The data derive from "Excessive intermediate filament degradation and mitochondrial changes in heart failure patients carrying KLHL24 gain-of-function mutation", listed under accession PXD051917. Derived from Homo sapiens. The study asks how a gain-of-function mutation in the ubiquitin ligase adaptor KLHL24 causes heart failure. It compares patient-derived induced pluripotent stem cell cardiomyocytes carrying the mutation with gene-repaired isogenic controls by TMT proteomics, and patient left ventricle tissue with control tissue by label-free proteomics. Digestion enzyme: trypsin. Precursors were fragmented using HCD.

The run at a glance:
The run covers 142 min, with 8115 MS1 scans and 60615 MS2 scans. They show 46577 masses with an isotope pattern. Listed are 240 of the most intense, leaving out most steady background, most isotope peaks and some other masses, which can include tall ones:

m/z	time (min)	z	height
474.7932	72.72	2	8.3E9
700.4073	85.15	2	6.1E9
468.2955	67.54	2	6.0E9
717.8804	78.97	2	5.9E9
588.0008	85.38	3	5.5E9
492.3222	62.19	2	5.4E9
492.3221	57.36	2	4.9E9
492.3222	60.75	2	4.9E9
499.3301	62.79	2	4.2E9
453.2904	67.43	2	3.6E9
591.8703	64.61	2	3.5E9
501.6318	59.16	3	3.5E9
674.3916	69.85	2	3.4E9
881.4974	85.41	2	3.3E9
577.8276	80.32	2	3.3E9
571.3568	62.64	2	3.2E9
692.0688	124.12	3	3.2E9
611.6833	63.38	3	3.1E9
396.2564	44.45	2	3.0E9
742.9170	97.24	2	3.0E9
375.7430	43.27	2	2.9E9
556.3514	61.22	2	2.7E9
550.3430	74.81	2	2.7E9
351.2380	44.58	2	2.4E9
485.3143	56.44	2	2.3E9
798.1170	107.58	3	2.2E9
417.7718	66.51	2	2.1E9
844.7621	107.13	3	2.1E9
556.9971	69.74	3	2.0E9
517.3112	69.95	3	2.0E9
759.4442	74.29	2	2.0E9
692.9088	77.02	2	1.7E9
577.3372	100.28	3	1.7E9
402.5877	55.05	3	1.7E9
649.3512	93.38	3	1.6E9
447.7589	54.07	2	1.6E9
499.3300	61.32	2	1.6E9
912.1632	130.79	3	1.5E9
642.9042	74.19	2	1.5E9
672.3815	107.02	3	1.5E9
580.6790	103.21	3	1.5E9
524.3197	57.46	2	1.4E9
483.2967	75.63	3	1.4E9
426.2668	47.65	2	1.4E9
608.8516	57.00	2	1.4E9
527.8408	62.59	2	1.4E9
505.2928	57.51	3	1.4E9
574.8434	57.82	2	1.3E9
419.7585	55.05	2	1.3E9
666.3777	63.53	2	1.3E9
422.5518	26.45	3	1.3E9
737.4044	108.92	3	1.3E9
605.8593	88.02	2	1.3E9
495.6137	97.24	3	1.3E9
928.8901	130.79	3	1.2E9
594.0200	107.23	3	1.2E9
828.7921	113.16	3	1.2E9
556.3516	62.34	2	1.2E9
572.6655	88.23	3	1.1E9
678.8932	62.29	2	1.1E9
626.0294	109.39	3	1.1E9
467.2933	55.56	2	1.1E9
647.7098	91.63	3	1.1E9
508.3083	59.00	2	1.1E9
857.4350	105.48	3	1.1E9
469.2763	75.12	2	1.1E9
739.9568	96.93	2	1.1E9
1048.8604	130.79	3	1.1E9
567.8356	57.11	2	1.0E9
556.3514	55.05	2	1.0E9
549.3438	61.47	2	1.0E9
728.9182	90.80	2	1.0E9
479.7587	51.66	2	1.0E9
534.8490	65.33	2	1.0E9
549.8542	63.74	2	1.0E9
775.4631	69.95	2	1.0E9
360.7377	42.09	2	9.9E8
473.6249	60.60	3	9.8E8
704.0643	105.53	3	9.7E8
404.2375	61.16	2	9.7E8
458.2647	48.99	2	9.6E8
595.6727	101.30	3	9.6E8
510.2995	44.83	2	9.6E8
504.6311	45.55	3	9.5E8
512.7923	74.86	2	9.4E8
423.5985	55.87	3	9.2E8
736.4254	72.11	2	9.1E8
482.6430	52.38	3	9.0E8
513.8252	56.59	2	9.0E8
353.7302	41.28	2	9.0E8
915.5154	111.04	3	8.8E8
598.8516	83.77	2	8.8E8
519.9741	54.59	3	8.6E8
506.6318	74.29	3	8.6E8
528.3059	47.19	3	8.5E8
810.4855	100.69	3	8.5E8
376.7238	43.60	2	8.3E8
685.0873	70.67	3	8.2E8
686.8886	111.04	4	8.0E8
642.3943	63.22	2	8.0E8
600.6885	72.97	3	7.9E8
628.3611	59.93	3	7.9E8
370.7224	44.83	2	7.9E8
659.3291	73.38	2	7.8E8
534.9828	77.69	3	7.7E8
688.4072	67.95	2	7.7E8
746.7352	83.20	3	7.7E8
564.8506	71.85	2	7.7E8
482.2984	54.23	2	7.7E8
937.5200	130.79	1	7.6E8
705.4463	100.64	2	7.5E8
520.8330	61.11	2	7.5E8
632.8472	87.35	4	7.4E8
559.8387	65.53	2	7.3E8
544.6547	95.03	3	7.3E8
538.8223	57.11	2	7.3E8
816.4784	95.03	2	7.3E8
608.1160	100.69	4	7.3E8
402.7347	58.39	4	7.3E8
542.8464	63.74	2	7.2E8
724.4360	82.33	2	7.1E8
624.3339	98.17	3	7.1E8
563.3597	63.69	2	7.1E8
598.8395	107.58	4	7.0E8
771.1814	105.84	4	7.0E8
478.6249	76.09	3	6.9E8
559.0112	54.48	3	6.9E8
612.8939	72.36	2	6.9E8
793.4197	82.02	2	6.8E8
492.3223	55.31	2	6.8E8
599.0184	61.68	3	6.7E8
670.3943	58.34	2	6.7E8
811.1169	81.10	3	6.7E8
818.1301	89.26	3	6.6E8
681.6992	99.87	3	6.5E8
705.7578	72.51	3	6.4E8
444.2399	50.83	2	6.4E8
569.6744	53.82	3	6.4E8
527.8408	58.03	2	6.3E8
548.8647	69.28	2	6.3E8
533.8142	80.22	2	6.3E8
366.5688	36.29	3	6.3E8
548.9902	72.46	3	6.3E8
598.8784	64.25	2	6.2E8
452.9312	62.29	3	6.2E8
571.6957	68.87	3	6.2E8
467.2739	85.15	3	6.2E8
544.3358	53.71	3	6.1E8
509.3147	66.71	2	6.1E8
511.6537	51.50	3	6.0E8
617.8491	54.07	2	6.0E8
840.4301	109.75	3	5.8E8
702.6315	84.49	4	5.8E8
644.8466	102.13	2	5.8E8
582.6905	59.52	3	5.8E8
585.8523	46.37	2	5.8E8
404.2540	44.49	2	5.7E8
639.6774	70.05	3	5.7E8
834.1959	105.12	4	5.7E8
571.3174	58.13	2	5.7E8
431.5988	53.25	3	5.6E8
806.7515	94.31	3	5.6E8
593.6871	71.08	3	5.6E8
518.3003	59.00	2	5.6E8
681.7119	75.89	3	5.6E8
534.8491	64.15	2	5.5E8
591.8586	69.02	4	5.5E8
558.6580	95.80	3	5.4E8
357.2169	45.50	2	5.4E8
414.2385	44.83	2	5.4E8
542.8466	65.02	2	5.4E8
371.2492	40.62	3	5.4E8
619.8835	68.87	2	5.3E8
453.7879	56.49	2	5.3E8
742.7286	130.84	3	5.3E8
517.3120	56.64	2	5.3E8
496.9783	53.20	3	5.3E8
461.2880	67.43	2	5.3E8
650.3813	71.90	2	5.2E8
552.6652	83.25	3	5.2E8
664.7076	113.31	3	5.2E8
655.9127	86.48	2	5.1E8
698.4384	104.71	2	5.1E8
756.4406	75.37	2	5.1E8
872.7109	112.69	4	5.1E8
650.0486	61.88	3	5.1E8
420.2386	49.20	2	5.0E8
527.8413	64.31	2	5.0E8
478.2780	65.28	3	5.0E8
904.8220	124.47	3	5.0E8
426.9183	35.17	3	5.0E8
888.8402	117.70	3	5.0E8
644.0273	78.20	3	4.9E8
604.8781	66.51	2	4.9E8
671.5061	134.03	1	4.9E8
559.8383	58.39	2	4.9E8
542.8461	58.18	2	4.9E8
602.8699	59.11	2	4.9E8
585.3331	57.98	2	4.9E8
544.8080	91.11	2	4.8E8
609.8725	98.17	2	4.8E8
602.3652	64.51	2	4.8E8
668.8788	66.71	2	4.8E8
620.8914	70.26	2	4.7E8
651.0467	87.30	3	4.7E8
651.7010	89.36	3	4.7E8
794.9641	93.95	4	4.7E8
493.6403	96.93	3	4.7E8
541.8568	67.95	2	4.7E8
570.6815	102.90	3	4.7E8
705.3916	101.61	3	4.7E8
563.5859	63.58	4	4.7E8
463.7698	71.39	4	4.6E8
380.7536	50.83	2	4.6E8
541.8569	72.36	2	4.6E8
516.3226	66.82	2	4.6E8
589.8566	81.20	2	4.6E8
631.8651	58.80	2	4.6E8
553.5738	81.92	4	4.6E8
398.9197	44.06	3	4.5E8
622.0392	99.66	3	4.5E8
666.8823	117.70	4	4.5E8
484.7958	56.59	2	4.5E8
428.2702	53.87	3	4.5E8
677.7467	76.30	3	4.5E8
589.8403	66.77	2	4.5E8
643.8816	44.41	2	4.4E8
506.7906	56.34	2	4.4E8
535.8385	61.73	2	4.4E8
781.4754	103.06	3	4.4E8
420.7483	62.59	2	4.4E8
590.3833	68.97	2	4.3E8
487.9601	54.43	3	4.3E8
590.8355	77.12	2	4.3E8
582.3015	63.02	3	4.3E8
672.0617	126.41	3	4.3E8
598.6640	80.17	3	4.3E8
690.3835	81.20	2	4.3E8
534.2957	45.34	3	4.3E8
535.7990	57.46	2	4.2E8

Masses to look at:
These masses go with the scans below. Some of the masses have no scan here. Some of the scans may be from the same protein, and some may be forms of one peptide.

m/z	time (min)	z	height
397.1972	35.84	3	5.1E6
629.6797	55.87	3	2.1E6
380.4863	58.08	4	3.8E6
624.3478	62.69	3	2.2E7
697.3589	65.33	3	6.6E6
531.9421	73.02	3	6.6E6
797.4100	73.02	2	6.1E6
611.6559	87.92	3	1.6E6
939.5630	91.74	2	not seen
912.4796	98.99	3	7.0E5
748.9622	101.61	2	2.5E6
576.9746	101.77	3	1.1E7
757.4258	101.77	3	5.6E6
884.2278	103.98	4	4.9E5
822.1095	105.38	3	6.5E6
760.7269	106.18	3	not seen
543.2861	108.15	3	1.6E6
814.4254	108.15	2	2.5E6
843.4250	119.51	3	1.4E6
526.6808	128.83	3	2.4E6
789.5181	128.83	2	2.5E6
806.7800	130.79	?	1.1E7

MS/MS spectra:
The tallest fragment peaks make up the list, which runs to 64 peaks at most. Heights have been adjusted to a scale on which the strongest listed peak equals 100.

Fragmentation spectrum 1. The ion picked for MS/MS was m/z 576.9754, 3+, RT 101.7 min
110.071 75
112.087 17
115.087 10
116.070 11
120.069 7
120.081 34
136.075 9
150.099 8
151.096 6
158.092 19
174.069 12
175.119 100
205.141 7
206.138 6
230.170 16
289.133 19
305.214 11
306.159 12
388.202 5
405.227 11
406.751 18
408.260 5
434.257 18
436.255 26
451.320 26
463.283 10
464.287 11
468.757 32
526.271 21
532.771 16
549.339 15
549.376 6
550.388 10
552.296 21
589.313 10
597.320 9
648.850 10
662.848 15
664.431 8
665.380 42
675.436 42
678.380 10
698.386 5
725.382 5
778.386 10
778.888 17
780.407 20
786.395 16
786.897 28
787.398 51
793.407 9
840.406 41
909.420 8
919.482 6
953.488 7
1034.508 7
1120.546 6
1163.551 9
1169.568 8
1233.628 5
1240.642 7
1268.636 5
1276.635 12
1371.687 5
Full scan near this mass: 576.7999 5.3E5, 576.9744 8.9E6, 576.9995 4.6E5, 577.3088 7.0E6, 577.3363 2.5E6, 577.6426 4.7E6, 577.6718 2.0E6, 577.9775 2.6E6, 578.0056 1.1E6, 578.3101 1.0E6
Fragment assignments: y1 +R (175.12) | y2 +M (306.16) | y3 +V (405.23) | y4 +F (552.30) | y5 +L (665.38) | y6 +D (780.41) | y7++ +R (468.76) | y8++ +D (526.27) | b1 +(+304.21)-M (436.26) | b2 +L (549.34) | b3 +E (678.38) | b4 +D (793.41) | b6++ +RD (532.77) | b7++ +L (589.31) | b8++ +F (662.85) | y1-NH3 (158.09) | y2-NH3 (289.13) | y3-NH3 (388.20) | y7-NH3 (919.48) | y8-NH3 (1034.51) | y9-NH3 (1163.55) | y10-NH3 (1276.64) | a1 (408.26) | immonium R-NH3 (112.09) | immonium F (120.08) | cleaved tag (305.21)
Leading candidate: (+304.21)-MLEDRDLFVMR [0.99]
Further peaks fit a co-eluting peptide: (+304.21)-EYQDLLNVK(+304.21) (3+, m/z 577.34): y1 (451.32) | y2 (550.39) | b2 (597.32) | y3 (664.43) | b3 (725.38) | b4 (840.41) | b5 (953.49)

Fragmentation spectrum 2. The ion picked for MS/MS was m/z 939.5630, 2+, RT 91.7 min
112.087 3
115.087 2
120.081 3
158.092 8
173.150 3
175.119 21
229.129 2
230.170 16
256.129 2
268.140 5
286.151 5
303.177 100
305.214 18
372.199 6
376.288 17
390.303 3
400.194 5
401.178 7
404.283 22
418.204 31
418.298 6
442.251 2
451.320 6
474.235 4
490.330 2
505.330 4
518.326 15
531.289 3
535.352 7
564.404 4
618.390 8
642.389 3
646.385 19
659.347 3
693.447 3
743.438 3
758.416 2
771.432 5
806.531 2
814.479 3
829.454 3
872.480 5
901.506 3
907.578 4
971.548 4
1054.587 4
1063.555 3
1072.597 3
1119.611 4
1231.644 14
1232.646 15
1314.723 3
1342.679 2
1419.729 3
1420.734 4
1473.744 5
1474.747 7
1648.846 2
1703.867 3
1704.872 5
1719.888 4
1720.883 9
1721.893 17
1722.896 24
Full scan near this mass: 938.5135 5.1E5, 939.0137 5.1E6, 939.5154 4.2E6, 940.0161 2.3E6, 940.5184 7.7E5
Fragment assignments: y1 +K(+304.21) (451.32) | y2 +L (564.40) | y3 +E (693.45) | y4 +I (806.53) | y5 +T (907.58) | b1 +(+304.21)-L (418.30) | b2 +S (505.33) | b3 +H (642.39) | b4 +E (771.43) | b5 +T (872.48) | b6 +V (971.55) | b7 +T (1072.60) | b9 +IE (1314.72) | b7-H2O (1054.59) | a1 (390.30) | a4 (743.44) | cleaved tag (305.21)
Leading candidate: (+304.21)-LSHETVTIELK(+304.21) [0.90]

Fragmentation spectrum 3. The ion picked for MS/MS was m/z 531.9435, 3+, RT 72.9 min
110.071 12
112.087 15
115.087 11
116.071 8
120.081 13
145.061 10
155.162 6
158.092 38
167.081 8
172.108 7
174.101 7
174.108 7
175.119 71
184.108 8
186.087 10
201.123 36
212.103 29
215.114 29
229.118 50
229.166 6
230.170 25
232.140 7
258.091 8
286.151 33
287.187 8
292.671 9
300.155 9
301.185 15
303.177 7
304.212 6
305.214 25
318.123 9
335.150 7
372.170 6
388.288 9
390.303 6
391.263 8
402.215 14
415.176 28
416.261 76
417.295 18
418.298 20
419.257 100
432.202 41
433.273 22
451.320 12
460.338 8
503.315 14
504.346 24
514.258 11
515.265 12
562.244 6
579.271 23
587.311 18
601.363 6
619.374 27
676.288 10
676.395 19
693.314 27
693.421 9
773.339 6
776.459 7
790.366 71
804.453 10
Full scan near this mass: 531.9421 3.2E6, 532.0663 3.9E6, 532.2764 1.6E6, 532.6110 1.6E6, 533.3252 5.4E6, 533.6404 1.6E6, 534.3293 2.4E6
Fragment assignments: y1 +R (175.12) | y2 +C(+57.02) (335.15) | y3 +P (432.20) | y4 +F (579.27) | y5 +N (693.31) | y6 +P (790.37) | b1 +(+304.21)-N (419.26) | b3 +LS (619.37) | b4 +G (676.40) | b5 +Q (804.45) | y1-NH3 (158.09) | y2-NH3 (318.12) | y3-NH3 (415.18) | y4-NH3 (562.24) | y5-NH3 (676.29) | y6-NH3 (773.34) | b3-H2O (601.36) | a1 (391.26) | a2 (504.35) | a5 (776.46) | SG internal (145.06) | PN-CO internal (184.11) | GQ internal (186.09) | LS internal (201.12) | PN internal (212.10) | PC(+57.02) internal (258.09) | immonium R-NH3 (112.09) | immonium F (120.08) | cleaved tag (305.21)
Leading candidate: (+304.21)-NLSGQPNFPC(+57.02)R [0.99]

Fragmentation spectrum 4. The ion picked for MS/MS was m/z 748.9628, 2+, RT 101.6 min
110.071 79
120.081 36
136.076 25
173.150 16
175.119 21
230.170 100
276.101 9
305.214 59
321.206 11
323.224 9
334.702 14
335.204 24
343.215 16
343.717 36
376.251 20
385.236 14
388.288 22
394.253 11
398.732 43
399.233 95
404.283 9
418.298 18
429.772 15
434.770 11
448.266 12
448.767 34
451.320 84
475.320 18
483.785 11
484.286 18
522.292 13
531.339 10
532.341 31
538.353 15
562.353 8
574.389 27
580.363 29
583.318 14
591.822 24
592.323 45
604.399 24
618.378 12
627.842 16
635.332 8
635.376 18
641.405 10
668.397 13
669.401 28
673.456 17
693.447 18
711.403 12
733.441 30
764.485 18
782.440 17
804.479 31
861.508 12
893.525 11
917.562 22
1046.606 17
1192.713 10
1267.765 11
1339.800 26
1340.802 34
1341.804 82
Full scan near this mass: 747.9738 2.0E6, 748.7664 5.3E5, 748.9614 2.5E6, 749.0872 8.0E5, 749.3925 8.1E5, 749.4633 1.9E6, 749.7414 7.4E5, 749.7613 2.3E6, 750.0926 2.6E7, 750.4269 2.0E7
Fragment assignments: y1 +K(+304.21) (451.32) | y2 +E (580.36) | y3 +L (693.45) | y4 +A (764.49) | b1 +(+304.21)-I (418.30) | b4 +TDV (733.44) | b5 +A (804.48) | b6 +L (917.56) | b7 +E (1046.61) | y2-H2O (562.35) | cleaved tag (305.21)
Leading candidate: (+304.21)-ITDVALEK(+304.21) [0.70]; other [0.30]

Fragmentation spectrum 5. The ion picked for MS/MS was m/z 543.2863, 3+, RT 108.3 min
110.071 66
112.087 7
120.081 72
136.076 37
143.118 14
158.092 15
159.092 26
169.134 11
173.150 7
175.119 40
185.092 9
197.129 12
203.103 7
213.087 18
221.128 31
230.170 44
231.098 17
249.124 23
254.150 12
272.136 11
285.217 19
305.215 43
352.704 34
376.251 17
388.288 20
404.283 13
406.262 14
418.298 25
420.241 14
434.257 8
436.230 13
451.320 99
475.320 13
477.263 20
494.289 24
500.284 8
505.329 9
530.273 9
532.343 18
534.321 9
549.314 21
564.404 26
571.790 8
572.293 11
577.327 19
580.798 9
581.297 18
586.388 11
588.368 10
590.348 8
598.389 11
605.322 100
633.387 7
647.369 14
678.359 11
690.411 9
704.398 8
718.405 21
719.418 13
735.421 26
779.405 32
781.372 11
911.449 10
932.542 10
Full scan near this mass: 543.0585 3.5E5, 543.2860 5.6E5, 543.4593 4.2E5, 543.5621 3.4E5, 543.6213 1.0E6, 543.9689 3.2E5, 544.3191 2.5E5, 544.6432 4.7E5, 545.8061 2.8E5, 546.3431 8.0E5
Fragment assignments: y1 +R (175.12) | y3 +FN (436.23) | y4 +L (549.31) | y5 +E (678.36) | y6 +T (779.41) | b1 +(+304.21)-D (420.24) | b2 +G (477.26) | b3 +Q (605.32) | b4 +L (718.41) | y1-NH3 (158.09) | y2-NH3 (272.14) | a3 (577.33) | a4 (690.41) | immonium R-NH3 (112.09) | immonium F (120.08) | cleaved tag (305.22)
Leading candidate: (+304.21)-DGQLMTELFNR [0.99]

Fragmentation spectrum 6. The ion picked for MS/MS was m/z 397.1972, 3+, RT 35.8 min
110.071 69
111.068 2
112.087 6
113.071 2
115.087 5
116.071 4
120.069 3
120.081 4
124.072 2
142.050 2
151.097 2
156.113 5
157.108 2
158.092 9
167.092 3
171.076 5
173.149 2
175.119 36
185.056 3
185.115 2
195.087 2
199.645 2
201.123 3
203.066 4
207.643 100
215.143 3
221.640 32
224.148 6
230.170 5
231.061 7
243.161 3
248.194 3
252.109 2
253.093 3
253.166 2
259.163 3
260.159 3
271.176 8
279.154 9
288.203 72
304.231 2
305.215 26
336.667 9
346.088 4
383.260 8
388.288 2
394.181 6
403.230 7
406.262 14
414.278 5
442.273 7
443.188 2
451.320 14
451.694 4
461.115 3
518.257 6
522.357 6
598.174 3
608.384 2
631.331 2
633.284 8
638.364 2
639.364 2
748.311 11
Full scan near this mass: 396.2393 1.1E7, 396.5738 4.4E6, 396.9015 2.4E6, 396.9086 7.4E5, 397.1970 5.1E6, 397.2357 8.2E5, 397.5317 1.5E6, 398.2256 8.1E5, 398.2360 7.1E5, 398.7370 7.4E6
Fragment assignments: y1 +R (175.12) | y2 +I (288.20) | y3 +D (403.23) | y4 +D (518.26) | y5 +D (633.28) | y6 +D (748.31) | b1 +(+304.21)-H (442.27) | b1++ (221.64) | b2++ +D (279.15) | b3++ +D (336.67) | b4++ +D (394.18) | b5++ +D (451.69) | y1-H2O (157.11) | y1-NH3 (158.09) | y2-NH3 (271.18) | a1 (414.28) | DD-CO internal (203.07) | DD internal (231.06) | DDD internal (346.09) | DDDD internal (461.12) | immonium H (110.07) | immonium R-NH3 (112.09) | cleaved tag (305.22)
Leading candidate: (+304.21)-HDDDDIR [0.99]

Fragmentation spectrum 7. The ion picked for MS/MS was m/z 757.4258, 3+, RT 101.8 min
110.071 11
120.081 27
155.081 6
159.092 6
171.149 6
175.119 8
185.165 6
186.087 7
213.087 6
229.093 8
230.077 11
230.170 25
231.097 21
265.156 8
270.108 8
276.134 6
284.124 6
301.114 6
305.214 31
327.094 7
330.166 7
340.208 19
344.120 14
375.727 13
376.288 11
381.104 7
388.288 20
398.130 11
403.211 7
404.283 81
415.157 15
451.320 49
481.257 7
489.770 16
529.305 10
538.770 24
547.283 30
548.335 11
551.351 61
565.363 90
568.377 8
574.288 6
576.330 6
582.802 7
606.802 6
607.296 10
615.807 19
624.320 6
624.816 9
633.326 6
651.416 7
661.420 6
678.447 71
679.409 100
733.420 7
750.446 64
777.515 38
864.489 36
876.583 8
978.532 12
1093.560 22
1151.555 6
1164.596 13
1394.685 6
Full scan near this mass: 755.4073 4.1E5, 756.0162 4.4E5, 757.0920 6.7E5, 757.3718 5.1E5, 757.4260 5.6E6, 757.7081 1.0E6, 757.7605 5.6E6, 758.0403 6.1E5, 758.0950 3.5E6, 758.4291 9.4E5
Fragment assignments: y1 +K(+304.21) (451.32) | y2 +N (565.36) | y3 +L (678.45) | y4 +V (777.52) | y5 +V (876.58) | b1 +(+304.21)-V (404.28) | b2 +F (551.35) | b3 +Q (679.41) | b4 +A (750.45) | b5 +N (864.49) | b6 +N (978.53) | b7 +D (1093.56) | b8 +A (1164.60) | b10 +TE (1394.69) | y2-NH3 (548.34) | y3-NH3 (661.42) | b4-NH3 (733.42) | a1 (376.29) | a3 (651.42) | AN internal (186.09) | TE-H2O internal (213.09) | NN internal (229.09) | ND internal (230.08) | TE internal (231.10) | FQ internal (276.13) | NDA internal (301.11) | TEV internal (330.17) | NND internal (344.12) | ANND internal (415.16) | immonium F (120.08) | cleaved tag (305.21)
Leading candidate: (+304.21)-VFQANNDATEVVLNK(+304.21) [0.99]

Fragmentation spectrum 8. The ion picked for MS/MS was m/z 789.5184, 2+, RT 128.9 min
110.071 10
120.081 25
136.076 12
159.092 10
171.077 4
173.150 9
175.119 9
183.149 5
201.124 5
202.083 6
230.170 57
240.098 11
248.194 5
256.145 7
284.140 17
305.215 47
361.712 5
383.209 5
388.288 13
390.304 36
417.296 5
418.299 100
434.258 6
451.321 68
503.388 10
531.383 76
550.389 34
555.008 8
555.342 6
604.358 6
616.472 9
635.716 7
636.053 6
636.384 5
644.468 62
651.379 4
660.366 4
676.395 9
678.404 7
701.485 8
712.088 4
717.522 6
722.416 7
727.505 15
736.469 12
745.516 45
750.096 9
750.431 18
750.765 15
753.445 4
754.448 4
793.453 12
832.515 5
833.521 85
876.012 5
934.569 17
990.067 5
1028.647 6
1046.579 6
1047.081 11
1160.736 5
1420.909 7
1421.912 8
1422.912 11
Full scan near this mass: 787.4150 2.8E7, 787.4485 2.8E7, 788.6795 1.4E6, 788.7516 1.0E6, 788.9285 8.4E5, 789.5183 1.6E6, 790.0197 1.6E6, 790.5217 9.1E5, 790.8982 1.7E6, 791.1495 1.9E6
Fragment assignments: y1 +K(+304.21) (451.32) | y2 +V (550.39) | y3 +W (736.47) | y4 +P (833.52) | y5 +T (934.57) | y7 +LL (1160.74) | b1 +(+304.21)-L (418.30) | b2 +L (531.38) | b3 +L (644.47) | b4 +T (745.52) | b6 +PW (1028.65) | b4-H2O (727.51) | a1 (390.30) | a2 (503.39) | a3 (616.47) | a4 (717.52) | PW-CO internal (256.15) | PW internal (284.14) | PWV internal (383.21) | immonium W (159.09) | cleaved tag (305.22)
Leading candidate: (+304.21)-LLLTPWVK(+304.21) [0.99]

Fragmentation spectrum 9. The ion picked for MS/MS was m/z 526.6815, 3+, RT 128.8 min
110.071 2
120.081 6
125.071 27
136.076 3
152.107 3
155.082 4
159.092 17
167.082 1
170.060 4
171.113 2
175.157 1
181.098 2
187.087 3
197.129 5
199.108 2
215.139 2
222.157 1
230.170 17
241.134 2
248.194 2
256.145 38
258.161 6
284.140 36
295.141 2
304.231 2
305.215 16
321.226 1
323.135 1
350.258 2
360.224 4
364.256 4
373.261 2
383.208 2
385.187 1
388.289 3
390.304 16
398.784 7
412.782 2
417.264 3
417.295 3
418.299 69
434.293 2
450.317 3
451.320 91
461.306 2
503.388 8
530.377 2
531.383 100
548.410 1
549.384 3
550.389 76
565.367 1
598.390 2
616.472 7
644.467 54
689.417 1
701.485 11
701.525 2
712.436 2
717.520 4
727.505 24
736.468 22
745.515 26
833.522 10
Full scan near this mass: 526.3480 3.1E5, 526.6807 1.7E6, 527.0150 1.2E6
Same neutral mass as scan 8, in a different charge state and at about the same time. Recurring here: that scan's b1, b2, b3, b4, y1, y2, y3 and y4.
Fragment assignments: y1 +K(+304.21) (451.32) | y2 +V (550.39) | y3 +W (736.47) | y4 +P (833.52) | y4++ (417.26) | b1 +(+304.21)-L (418.30) | b2 +L (531.38) | b3 +L (644.47) | b4 +T (745.52) | y1-NH3 (434.29) | y3-NH3++ (360.22) | b4-H2O (727.51) | a1 (390.30) | a2 (503.39) | a3 (616.47) | a4 (717.52) | TP-CO internal (171.11) | TP-H2O internal (181.10) | LT-H2O internal (197.13) | TP internal (199.11) | LT internal (215.14) | PW-CO internal (256.15) | PW internal (284.14) | PWV internal (383.21) | TPW internal (385.19) | immonium W (159.09) | cleaved tag (305.22)
Leading candidate: (+304.21)-LLLTPWVK(+304.21) [0.99]

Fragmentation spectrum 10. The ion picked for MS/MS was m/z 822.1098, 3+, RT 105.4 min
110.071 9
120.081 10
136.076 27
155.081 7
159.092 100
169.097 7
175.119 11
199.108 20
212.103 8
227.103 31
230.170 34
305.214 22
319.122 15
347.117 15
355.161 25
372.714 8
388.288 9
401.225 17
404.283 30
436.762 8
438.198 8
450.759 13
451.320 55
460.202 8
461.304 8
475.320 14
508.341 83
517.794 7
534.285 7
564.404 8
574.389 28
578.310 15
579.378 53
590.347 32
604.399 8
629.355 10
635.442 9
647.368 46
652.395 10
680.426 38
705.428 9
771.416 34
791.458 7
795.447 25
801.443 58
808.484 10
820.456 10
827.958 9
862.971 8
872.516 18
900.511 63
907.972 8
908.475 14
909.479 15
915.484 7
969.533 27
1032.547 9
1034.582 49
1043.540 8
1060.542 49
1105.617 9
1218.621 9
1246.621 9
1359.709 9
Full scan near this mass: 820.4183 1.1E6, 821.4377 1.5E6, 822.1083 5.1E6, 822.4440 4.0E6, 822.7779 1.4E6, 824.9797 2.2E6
Fragment assignments: y1 +K(+304.21) (451.32) | y2 +G (508.34) | y3 +A (579.38) | y4 +T (680.43) | y5 +Q (808.48) | y7 +PE (1034.58) | y7++ (517.79) | y8 +A (1105.62) | y14++ (909.48) | b1 +(+304.21)-V (404.28) | b2 +G (461.30) | b3 +E (590.35) | b4 +G (647.37) | b6 +PG (801.44) | b7 +V (900.51) | b8 +C(+57.02) (1060.54) | b9 +W (1246.62) | b10 +L (1359.71) | y5-NH3 (791.46) | b4-H2O (629.36) | a7 (872.52) | a8 (1032.55) | a9 (1218.62) | GP internal (155.08) | AP internal (169.10) | PE-CO internal (199.11) | GPG internal (212.10) | PE internal (227.10) | C(+57.02)W-CO internal (319.12) | C(+57.02)W internal (347.12) | PEQ internal (355.16) | C(+57.02)WL internal (460.20) | immonium W (159.09) | cleaved tag (305.21)
Leading candidate: (+304.21)-VGEGPGVC(+57.02)WLAPEQTAGK(+304.21) [0.99]

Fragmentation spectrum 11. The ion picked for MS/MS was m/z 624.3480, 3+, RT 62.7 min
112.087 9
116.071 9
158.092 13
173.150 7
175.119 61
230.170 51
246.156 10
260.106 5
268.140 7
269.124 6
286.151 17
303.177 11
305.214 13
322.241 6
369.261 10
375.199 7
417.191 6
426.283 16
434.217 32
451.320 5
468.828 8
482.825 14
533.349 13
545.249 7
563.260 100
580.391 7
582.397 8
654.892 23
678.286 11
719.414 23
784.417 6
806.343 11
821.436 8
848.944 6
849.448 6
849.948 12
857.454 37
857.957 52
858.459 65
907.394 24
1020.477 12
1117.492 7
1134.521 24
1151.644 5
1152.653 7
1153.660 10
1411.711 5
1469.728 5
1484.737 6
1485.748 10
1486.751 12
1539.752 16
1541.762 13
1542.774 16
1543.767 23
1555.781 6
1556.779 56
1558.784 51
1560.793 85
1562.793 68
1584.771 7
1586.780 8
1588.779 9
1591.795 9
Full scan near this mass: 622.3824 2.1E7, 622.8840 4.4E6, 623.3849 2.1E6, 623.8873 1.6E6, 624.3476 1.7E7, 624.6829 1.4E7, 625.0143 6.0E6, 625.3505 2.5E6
Fragment assignments: y1 +R (175.12) | y2 +Q (303.18) | y3 +M (434.22) | y4 +E (563.26) | y5 +D (678.29) | y6 +Q (806.34) | y7 +T (907.39) | y8 +L (1020.48) | y9 +N (1134.52) | b1++ +(+304.21)-K(+304.21) (369.26) | b2++ +N (426.28) | b3++ +L (482.83) | b4++ +T (533.35) | b6++ +QD (654.89) | b7++ +E (719.41) | y1-NH3 (158.09) | y2-NH3 (286.15) | y3-NH3 (417.19) | y4-H2O (545.25) | y9-NH3 (1117.49) | immonium R-NH3 (112.09) | cleaved tag (305.21)
Leading candidate: (+304.21)-K(+304.21)NLTQDEMQR [0.99]

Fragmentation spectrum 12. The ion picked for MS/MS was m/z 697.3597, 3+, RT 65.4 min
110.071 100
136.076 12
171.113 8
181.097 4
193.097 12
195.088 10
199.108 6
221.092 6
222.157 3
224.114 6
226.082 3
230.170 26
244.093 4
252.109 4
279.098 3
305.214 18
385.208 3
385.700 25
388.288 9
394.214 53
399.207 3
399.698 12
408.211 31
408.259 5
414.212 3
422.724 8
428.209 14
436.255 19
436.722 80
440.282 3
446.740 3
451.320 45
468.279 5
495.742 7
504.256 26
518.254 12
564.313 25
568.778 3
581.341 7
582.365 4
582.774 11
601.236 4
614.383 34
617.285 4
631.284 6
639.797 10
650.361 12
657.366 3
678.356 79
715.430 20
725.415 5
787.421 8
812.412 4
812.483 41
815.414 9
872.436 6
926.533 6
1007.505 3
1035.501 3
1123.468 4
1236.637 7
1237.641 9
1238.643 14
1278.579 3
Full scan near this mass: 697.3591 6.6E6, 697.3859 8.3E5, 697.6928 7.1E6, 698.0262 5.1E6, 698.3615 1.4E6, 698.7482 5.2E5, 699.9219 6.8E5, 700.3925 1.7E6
Fragment assignments: y1 +K(+304.21) (451.32) | y2 +Y (614.38) | y3 +T (715.43) | y4 +P (812.48) | y5 +N (926.53) | b1 +(+304.21)-M (436.26) | b2 +Q (564.31) | b3 +N (678.36) | b4 +H (815.41) | b4++ (408.21) | b5 +G (872.44) | b5++ (436.72) | b6 +Y (1035.50) | b6++ (518.25) | b7++ +E (582.77) | b8 +N (1278.58) | b8++ (639.80) | b4-H2O++ (399.21) | b4-NH3++ (399.70) | b5-NH3++ (428.21) | b8-NH3++ (631.28) | a1 (408.26) | a3 (650.36) | a4 (787.42) | a6 (1007.51) | PT-CO internal (171.11) | PT-H2O internal (181.10) | GY-CO internal (193.10) | HG internal (195.09) | PT internal (199.11) | GY internal (221.09) | NH-CO internal (224.11) | EN-H2O internal (226.08) | EN internal (244.09) | NH internal (252.11) | immonium H (110.07) | immonium Y (136.08) | cleaved tag (305.21)
Leading candidate: (+304.21)-MQNHGYENPTYK(+304.21) [0.99]

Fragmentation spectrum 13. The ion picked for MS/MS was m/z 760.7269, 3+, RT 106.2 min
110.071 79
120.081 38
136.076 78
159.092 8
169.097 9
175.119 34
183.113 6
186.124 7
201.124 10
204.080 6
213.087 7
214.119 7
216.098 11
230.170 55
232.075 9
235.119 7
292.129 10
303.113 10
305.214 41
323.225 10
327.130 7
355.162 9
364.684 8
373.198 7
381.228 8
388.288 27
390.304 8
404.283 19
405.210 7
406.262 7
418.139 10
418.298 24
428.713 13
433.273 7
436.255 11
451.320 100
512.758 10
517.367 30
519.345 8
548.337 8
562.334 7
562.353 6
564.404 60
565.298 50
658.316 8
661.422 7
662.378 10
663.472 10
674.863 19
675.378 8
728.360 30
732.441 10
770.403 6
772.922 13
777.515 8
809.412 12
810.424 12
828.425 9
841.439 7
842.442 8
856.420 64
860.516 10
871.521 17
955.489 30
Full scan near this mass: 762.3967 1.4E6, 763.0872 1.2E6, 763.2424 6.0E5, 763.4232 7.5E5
Fragment assignments: y1 +K(+304.21) (451.32) | y2 +L (564.40) | y3 +V (663.47) | y4 +N (777.52) | b1 +(+304.21)-M (436.26) | b2 +E (565.30) | b3 +Y (728.36) | b4 +Q (856.42) | b5 +V (955.49) | a4 (828.43) | C(+57.02)AA internal (303.11) | C(+57.02)AAD internal (418.14) | immonium Y (136.08) | cleaved tag (305.21)
Leading candidate: (+304.21)-MEYQVC(+57.02)AADMNVLK(+304.21) [0.99]

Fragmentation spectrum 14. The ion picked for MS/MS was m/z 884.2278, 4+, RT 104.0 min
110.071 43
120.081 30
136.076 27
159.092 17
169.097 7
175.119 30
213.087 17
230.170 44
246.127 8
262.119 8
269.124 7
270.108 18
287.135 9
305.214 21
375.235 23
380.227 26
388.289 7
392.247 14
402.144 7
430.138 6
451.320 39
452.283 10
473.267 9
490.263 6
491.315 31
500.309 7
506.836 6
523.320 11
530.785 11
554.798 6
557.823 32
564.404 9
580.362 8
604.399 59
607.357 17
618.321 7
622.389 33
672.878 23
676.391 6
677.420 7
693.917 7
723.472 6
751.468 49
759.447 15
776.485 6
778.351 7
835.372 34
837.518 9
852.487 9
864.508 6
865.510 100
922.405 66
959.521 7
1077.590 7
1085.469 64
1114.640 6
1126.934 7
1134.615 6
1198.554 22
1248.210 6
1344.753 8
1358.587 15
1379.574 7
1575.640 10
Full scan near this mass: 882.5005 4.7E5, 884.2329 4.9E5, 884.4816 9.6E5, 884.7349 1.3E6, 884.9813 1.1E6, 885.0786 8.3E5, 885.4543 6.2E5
Fragment assignments: y1 +K(+304.21) (451.32) | y2 +E (580.36) | y3++ +K(+304.21) (506.84) | b1 +(+304.21)-F (452.28) | b3++ +K(+304.21)D (500.31) | b4 +D (1114.64) | b4++ (557.82) | b5++ +V (607.36) | b6 +M (1344.75) | b6++ (672.88) | immonium F (120.08) | immonium Y (136.08) | cleaved tag (305.21)
Leading candidate: (+304.21)-FK(+304.21)DDVMPATYC(+57.02)EIDLDK(+304.21)EK(+304.21) [0.90]
Further peaks fit a co-eluting peptide: (+304.21)-SVLFNPDGC(+57.02)C(+57.02)LYSGC(+57.02)QDSLR (3+, m/z 884.74): y1 (175.12) | y3 (375.24) | y4 (490.26) | b2 (491.32) | b3 (604.40) | y5 (618.32) | b4 (751.47) | y6 (778.35) | y7 (835.37) | b5 (865.51) | y8 (922.41) | b7 (1077.59) | y9 (1085.47) | b8 (1134.62) | y10 (1198.55) | y11 (1358.59) | y13 (1575.64)

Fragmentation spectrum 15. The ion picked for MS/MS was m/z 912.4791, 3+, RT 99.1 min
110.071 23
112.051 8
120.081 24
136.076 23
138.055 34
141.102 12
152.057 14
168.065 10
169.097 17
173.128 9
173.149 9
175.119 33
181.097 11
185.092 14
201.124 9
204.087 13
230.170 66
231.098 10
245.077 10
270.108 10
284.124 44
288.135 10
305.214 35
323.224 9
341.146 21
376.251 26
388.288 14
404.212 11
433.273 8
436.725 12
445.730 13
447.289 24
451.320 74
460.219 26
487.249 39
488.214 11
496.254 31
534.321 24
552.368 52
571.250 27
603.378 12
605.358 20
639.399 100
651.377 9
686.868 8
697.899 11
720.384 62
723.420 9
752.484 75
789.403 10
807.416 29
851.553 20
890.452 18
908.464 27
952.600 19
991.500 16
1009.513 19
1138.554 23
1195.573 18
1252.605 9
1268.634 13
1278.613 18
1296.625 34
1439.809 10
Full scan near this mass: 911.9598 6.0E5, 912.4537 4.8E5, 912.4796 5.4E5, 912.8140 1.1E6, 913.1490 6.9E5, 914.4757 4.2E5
Fragment assignments: y1 +K(+304.21) (451.32) | y2 +T (552.37) | y3 +S (639.40) | y4 +L (752.48) | y5 +V (851.55) | y6 +T (952.60) | y11 (1439.81) | b1 +(+304.21)-A (376.25) | b2 +A (447.29) | b3 +S (534.32) | b4 +A (605.36) | b5 +D (720.38) | b6 +S (807.42) | b7 +T (908.46) | b8 +T (1009.51) | b9 +E (1138.55) | b10 +G (1195.57) | b11 +T (1296.63) | b6-H2O (789.40) | b7-H2O (890.45) | b8-H2O (991.50) | b11-H2O (1278.61) | a11 (1268.63) | PA-CO internal (141.10) | PA internal (169.10) | TV-CO internal (173.13) | TV internal (201.12) | TE internal (231.10) | PAD internal (284.12) | PADG internal (341.15) | PADGF internal (488.21) | immonium F (120.08) | cleaved tag (305.21)
Leading candidate: (+304.21)-AASADSTTEGTPADGFTVLSTK(+304.21) [0.99]

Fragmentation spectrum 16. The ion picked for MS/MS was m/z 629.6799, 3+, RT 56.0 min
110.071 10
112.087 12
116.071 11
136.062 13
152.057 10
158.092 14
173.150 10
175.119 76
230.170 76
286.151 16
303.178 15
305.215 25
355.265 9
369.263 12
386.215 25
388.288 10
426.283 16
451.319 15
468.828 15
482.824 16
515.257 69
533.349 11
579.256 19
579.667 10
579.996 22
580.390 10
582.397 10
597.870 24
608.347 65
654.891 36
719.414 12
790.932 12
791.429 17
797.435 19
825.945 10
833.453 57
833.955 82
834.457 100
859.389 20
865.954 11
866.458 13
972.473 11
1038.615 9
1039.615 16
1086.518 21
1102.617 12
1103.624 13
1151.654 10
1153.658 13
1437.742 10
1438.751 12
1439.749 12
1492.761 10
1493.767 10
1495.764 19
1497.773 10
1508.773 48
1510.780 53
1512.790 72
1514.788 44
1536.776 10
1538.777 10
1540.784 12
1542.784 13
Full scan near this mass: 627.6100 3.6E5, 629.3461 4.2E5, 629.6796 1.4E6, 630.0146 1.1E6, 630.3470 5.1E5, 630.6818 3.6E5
Against scan 11, the neutral mass is about 16.00 Da heavier. The peaks in common include scan 11's b1++, b2++, b3++, b4++, b6++, b7++, y1 and y2. Moved by the same mass: scan 11's y4 to 579.26.
Fragment assignments: y1 +R (175.12) | y2 +Q (303.18) | y4 +EM(+15.99) (579.26) | b1++ +(+304.21)-K(+304.21) (369.26) | b2++ +N (426.28) | b3++ +L (482.82) | b4++ +T (533.35) | b6++ +QD (654.89) | b7++ +E (719.41) | y1-NH3 (158.09) | y2-NH3 (286.15) | y3-CH4SO (386.22) | y4-CH4SO (515.26) | y7-CH4SO (859.39) | y8-CH4SO (972.47) | y9-CH4SO (1086.52) | precursor-CH4SO+++ (608.35) | immonium R-NH3 (112.09) | cleaved tag (305.22)
Leading candidate: (+304.21)-K(+304.21)NLTQDEM(+15.99)QR [0.99]

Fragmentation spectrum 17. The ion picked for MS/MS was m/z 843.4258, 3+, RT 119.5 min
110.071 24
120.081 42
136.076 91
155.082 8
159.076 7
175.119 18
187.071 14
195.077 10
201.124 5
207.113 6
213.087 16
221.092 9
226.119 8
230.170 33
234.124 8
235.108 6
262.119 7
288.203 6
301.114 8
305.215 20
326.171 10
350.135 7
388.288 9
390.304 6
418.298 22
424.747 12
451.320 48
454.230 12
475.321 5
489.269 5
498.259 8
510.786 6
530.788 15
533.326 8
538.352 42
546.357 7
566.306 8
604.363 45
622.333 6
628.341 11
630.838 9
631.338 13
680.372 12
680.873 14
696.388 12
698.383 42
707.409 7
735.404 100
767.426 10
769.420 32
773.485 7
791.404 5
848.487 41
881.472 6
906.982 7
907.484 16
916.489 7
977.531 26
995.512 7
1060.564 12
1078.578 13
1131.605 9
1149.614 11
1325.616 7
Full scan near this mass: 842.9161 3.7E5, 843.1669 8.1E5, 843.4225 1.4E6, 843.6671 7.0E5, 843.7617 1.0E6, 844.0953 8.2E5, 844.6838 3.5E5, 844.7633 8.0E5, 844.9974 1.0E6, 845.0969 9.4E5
Fragment assignments: y1 +K(+304.21) (451.32) | y2 +S (538.35) | y3 +C(+57.02) (698.38) | y4 +A (769.42) | y5 +F (916.49) | b1 +(+304.21)-L (418.30) | b2 +G (475.32) | b3 +E (604.36) | b4 +M (735.40) | b5 +I (848.49) | b6 +E (977.53) | b7 +T (1078.58) | b8 +A (1149.61) | y3-H2O (680.37) | b7-H2O (1060.56) | b8-H2O (1131.61) | a1 (390.30) | a4 (707.41) | GE-CO internal (159.08) | GE internal (187.07) | AY-CO internal (207.11) | YG internal (221.09) | NF-CO internal (234.12) | AY internal (235.11) | NF internal (262.12) | GEN internal (301.11) | YGE internal (350.14) | immonium F (120.08) | immonium Y (136.08) | cleaved tag (305.22)
Leading candidate: (+304.21)-LGEMIETAYGENFAC(+57.02)SK(+304.21) [0.99]

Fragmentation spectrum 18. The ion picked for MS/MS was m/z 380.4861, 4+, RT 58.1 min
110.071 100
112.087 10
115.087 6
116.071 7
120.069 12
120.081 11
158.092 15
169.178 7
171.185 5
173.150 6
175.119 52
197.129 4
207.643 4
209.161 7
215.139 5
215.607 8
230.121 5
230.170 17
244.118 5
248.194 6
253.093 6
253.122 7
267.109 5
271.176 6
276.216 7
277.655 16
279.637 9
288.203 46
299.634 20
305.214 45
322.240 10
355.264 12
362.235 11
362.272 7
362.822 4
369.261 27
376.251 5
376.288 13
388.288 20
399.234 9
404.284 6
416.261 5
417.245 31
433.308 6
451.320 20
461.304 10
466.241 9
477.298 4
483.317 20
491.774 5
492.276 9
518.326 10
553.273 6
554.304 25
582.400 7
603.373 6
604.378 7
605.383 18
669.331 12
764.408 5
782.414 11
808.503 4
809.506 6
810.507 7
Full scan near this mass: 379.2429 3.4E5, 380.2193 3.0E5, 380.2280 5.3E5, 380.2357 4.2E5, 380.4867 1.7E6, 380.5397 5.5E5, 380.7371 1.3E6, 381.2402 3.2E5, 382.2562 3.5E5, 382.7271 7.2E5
Fragment assignments: y1 +R (175.12) | y2 +I (288.20) | y3 +E (417.25) | y4 +H (554.30) | y4++ (277.66) | y5 +D (669.33) | y6 +L (782.41) | b1++ +(+304.21)-K(+304.21) (369.26) | b3++ +LD (483.32) | y1-NH3 (158.09) | y2-NH3 (271.18) | y3-H2O (399.23) | y6-H2O (764.41) | DH internal (253.09) | HE internal (267.11) | immonium H (110.07) | immonium R-NH3 (112.09) | cleaved tag (305.21)
Leading candidate: (+304.21)-K(+304.21)LDHEIR [0.99]

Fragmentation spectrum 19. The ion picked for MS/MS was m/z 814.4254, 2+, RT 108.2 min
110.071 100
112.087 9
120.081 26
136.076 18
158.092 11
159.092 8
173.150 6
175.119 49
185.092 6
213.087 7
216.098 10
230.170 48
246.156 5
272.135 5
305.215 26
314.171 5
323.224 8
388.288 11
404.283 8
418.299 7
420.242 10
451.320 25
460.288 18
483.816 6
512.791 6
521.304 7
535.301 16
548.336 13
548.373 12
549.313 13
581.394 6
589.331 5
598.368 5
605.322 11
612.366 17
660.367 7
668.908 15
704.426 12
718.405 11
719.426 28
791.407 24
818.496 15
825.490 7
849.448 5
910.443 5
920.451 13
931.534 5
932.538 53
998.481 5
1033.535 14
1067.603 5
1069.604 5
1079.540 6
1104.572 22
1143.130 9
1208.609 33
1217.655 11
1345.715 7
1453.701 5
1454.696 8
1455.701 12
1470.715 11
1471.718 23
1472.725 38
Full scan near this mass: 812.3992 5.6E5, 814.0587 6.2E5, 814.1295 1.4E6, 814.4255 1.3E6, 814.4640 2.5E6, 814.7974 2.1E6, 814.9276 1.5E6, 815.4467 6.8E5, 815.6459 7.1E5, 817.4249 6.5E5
Same neutral mass as scan 5, in a different charge state and at about the same time. The peaks in common include that scan's b1, b3, b4, y1 and y4.
Fragment assignments: y1 +R (175.12) | y4 +LFN (549.31) | y7 +MTE (910.44) | y10 +GQL (1208.61) | b1 +(+304.21)-D (420.24) | b3 +GQ (605.32) | b4 +L (718.41) | b5 +M (849.45) | b7 +TE (1079.54) | y1-NH3 (158.09) | y2-NH3 (272.14) | immonium R-NH3 (112.09) | immonium F (120.08) | cleaved tag (305.22)
Leading candidate: (+304.21)-DGQLMTELFNR [0.99]
Further peaks fit a co-eluting peptide: (+304.21)-K(+304.21)TQEQLALEMAELTAR (3+, m/z 814.13): y2 (246.16) | y4 (460.29) | y5 (589.33) | y6 (660.37) | y7 (791.41) | y8 (920.45) | y9 (1033.54) | y10 (1104.57) | y11 (1217.66) | y12 (1345.72)

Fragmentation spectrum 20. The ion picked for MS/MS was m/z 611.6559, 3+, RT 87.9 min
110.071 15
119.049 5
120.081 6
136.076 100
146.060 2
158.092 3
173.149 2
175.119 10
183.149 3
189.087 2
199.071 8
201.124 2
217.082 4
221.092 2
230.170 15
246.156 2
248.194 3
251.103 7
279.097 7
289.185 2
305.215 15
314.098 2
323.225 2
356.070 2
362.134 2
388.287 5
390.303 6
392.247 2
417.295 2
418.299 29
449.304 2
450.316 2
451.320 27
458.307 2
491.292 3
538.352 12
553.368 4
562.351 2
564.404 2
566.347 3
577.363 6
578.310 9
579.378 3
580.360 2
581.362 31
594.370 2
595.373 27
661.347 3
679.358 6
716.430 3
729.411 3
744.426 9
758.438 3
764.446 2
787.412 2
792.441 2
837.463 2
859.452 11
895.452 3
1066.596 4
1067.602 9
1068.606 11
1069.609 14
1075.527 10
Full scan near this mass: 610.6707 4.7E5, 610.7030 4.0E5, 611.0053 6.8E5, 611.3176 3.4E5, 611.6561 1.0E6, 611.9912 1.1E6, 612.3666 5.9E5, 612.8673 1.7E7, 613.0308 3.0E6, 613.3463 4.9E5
Fragment assignments: y1 +K(+304.21) (451.32) | y2 +S (538.35) | y3 +G (595.37) | y4 +Y (758.44) | b1 +(+304.21)-L (418.30) | b2 +Y (581.36) | b3 +Y (744.43) | b4 +D (859.45) | b6 +TD (1075.53) | y3-H2O (577.36) | y3-H2O++ (289.19) | a1 (390.30) | a2 (553.37) | a3 (716.43) | DT-CO internal (189.09) | DT-H2O internal (199.07) | DT internal (217.08) | YG internal (221.09) | YD-CO internal (251.10) | YD internal (279.10) | immonium Y (136.08) | cleaved tag (305.22)
Leading candidate: (+304.21)-LYYDTDYGSK(+304.21) [0.99]

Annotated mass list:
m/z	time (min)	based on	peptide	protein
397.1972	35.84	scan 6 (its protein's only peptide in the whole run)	(+304.21)-HDDDDIR	MRC2 (rests on one peptide)
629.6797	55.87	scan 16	(+304.21)-K(+304.21)NLTQDEM(+15.99)QR	EIF3A
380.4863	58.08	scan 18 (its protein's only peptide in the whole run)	(+304.21)-K(+304.21)LDHEIR	RTKN (rests on one peptide)
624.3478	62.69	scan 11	(+304.21)-K(+304.21)NLTQDEMQR	EIF3A
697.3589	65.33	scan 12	(+304.21)-MQNHGYENPTYK(+304.21)	APLP2
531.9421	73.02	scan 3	(+304.21)-NLSGQPNFPC(+57.02)R	TM9SF3
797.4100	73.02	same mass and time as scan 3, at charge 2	(+304.21)-NLSGQPNFPC(+57.02)R	TM9SF3
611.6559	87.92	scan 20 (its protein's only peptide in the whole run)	(+304.21)-LYYDTDYGSK(+304.21)	UTP3 (rests on one peptide)
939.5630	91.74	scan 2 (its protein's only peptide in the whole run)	(+304.21)-LSHETVTIELK(+304.21)	SNRPD1 (rests on one peptide)
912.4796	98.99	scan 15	(+304.21)-AASADSTTEGTPADGFTVLSTK(+304.21)	MACROH2A1
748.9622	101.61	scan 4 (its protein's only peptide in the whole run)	(+304.21)-ITDVALEK(+304.21) (uncertain)	FBXL5, if the peptide is right (rests on one peptide)
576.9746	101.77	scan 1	(+304.21)-MLEDRDLFVMR	EIF3A
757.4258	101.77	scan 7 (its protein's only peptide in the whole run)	(+304.21)-VFQANNDATEVVLNK(+304.21)	NRP2 (rests on one peptide)
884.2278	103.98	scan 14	(+304.21)-FK(+304.21)DDVMPATYC(+57.02)EIDLDK(+304.21)EK(+304.21)	TM9SF3
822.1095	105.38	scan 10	(+304.21)-VGEGPGVC(+57.02)WLAPEQTAGK(+304.21)	RNPEP
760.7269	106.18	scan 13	(+304.21)-MEYQVC(+57.02)AADMNVLK(+304.21)	THNSL1
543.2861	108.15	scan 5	(+304.21)-DGQLMTELFNR	THNSL1
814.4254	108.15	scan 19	(+304.21)-DGQLMTELFNR	THNSL1
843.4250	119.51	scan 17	(+304.21)-LGEMIETAYGENFAC(+57.02)SK(+304.21)	THNSL1
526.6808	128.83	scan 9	(+304.21)-LLLTPWVK(+304.21)	EIF3A
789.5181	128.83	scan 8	(+304.21)-LLLTPWVK(+304.21)	EIF3A
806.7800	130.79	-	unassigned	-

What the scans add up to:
- Scans 1, 8, 9, 11 and 16: 3 peptides of Eukaryotic translation initiation factor 3 subunit A (EIF3A, Q14152). These scans cover residues 144-151, 308-317 and 753-763 of its 1382 residues.
- Scans 3 and 14: 2 peptides of Transmembrane 9 superfamily member 3 (TM9SF3, Q9HD45). These scans cover residues 98-116 and 419-429 of its 589 residues.
- Scans 5, 13, 17 and 19: 3 peptides of Threonine synthase-like 1 (THNSL1, Q8IYQ7). These scans cover residues 310-326, 583-593 and 718-731 of its 743 residues.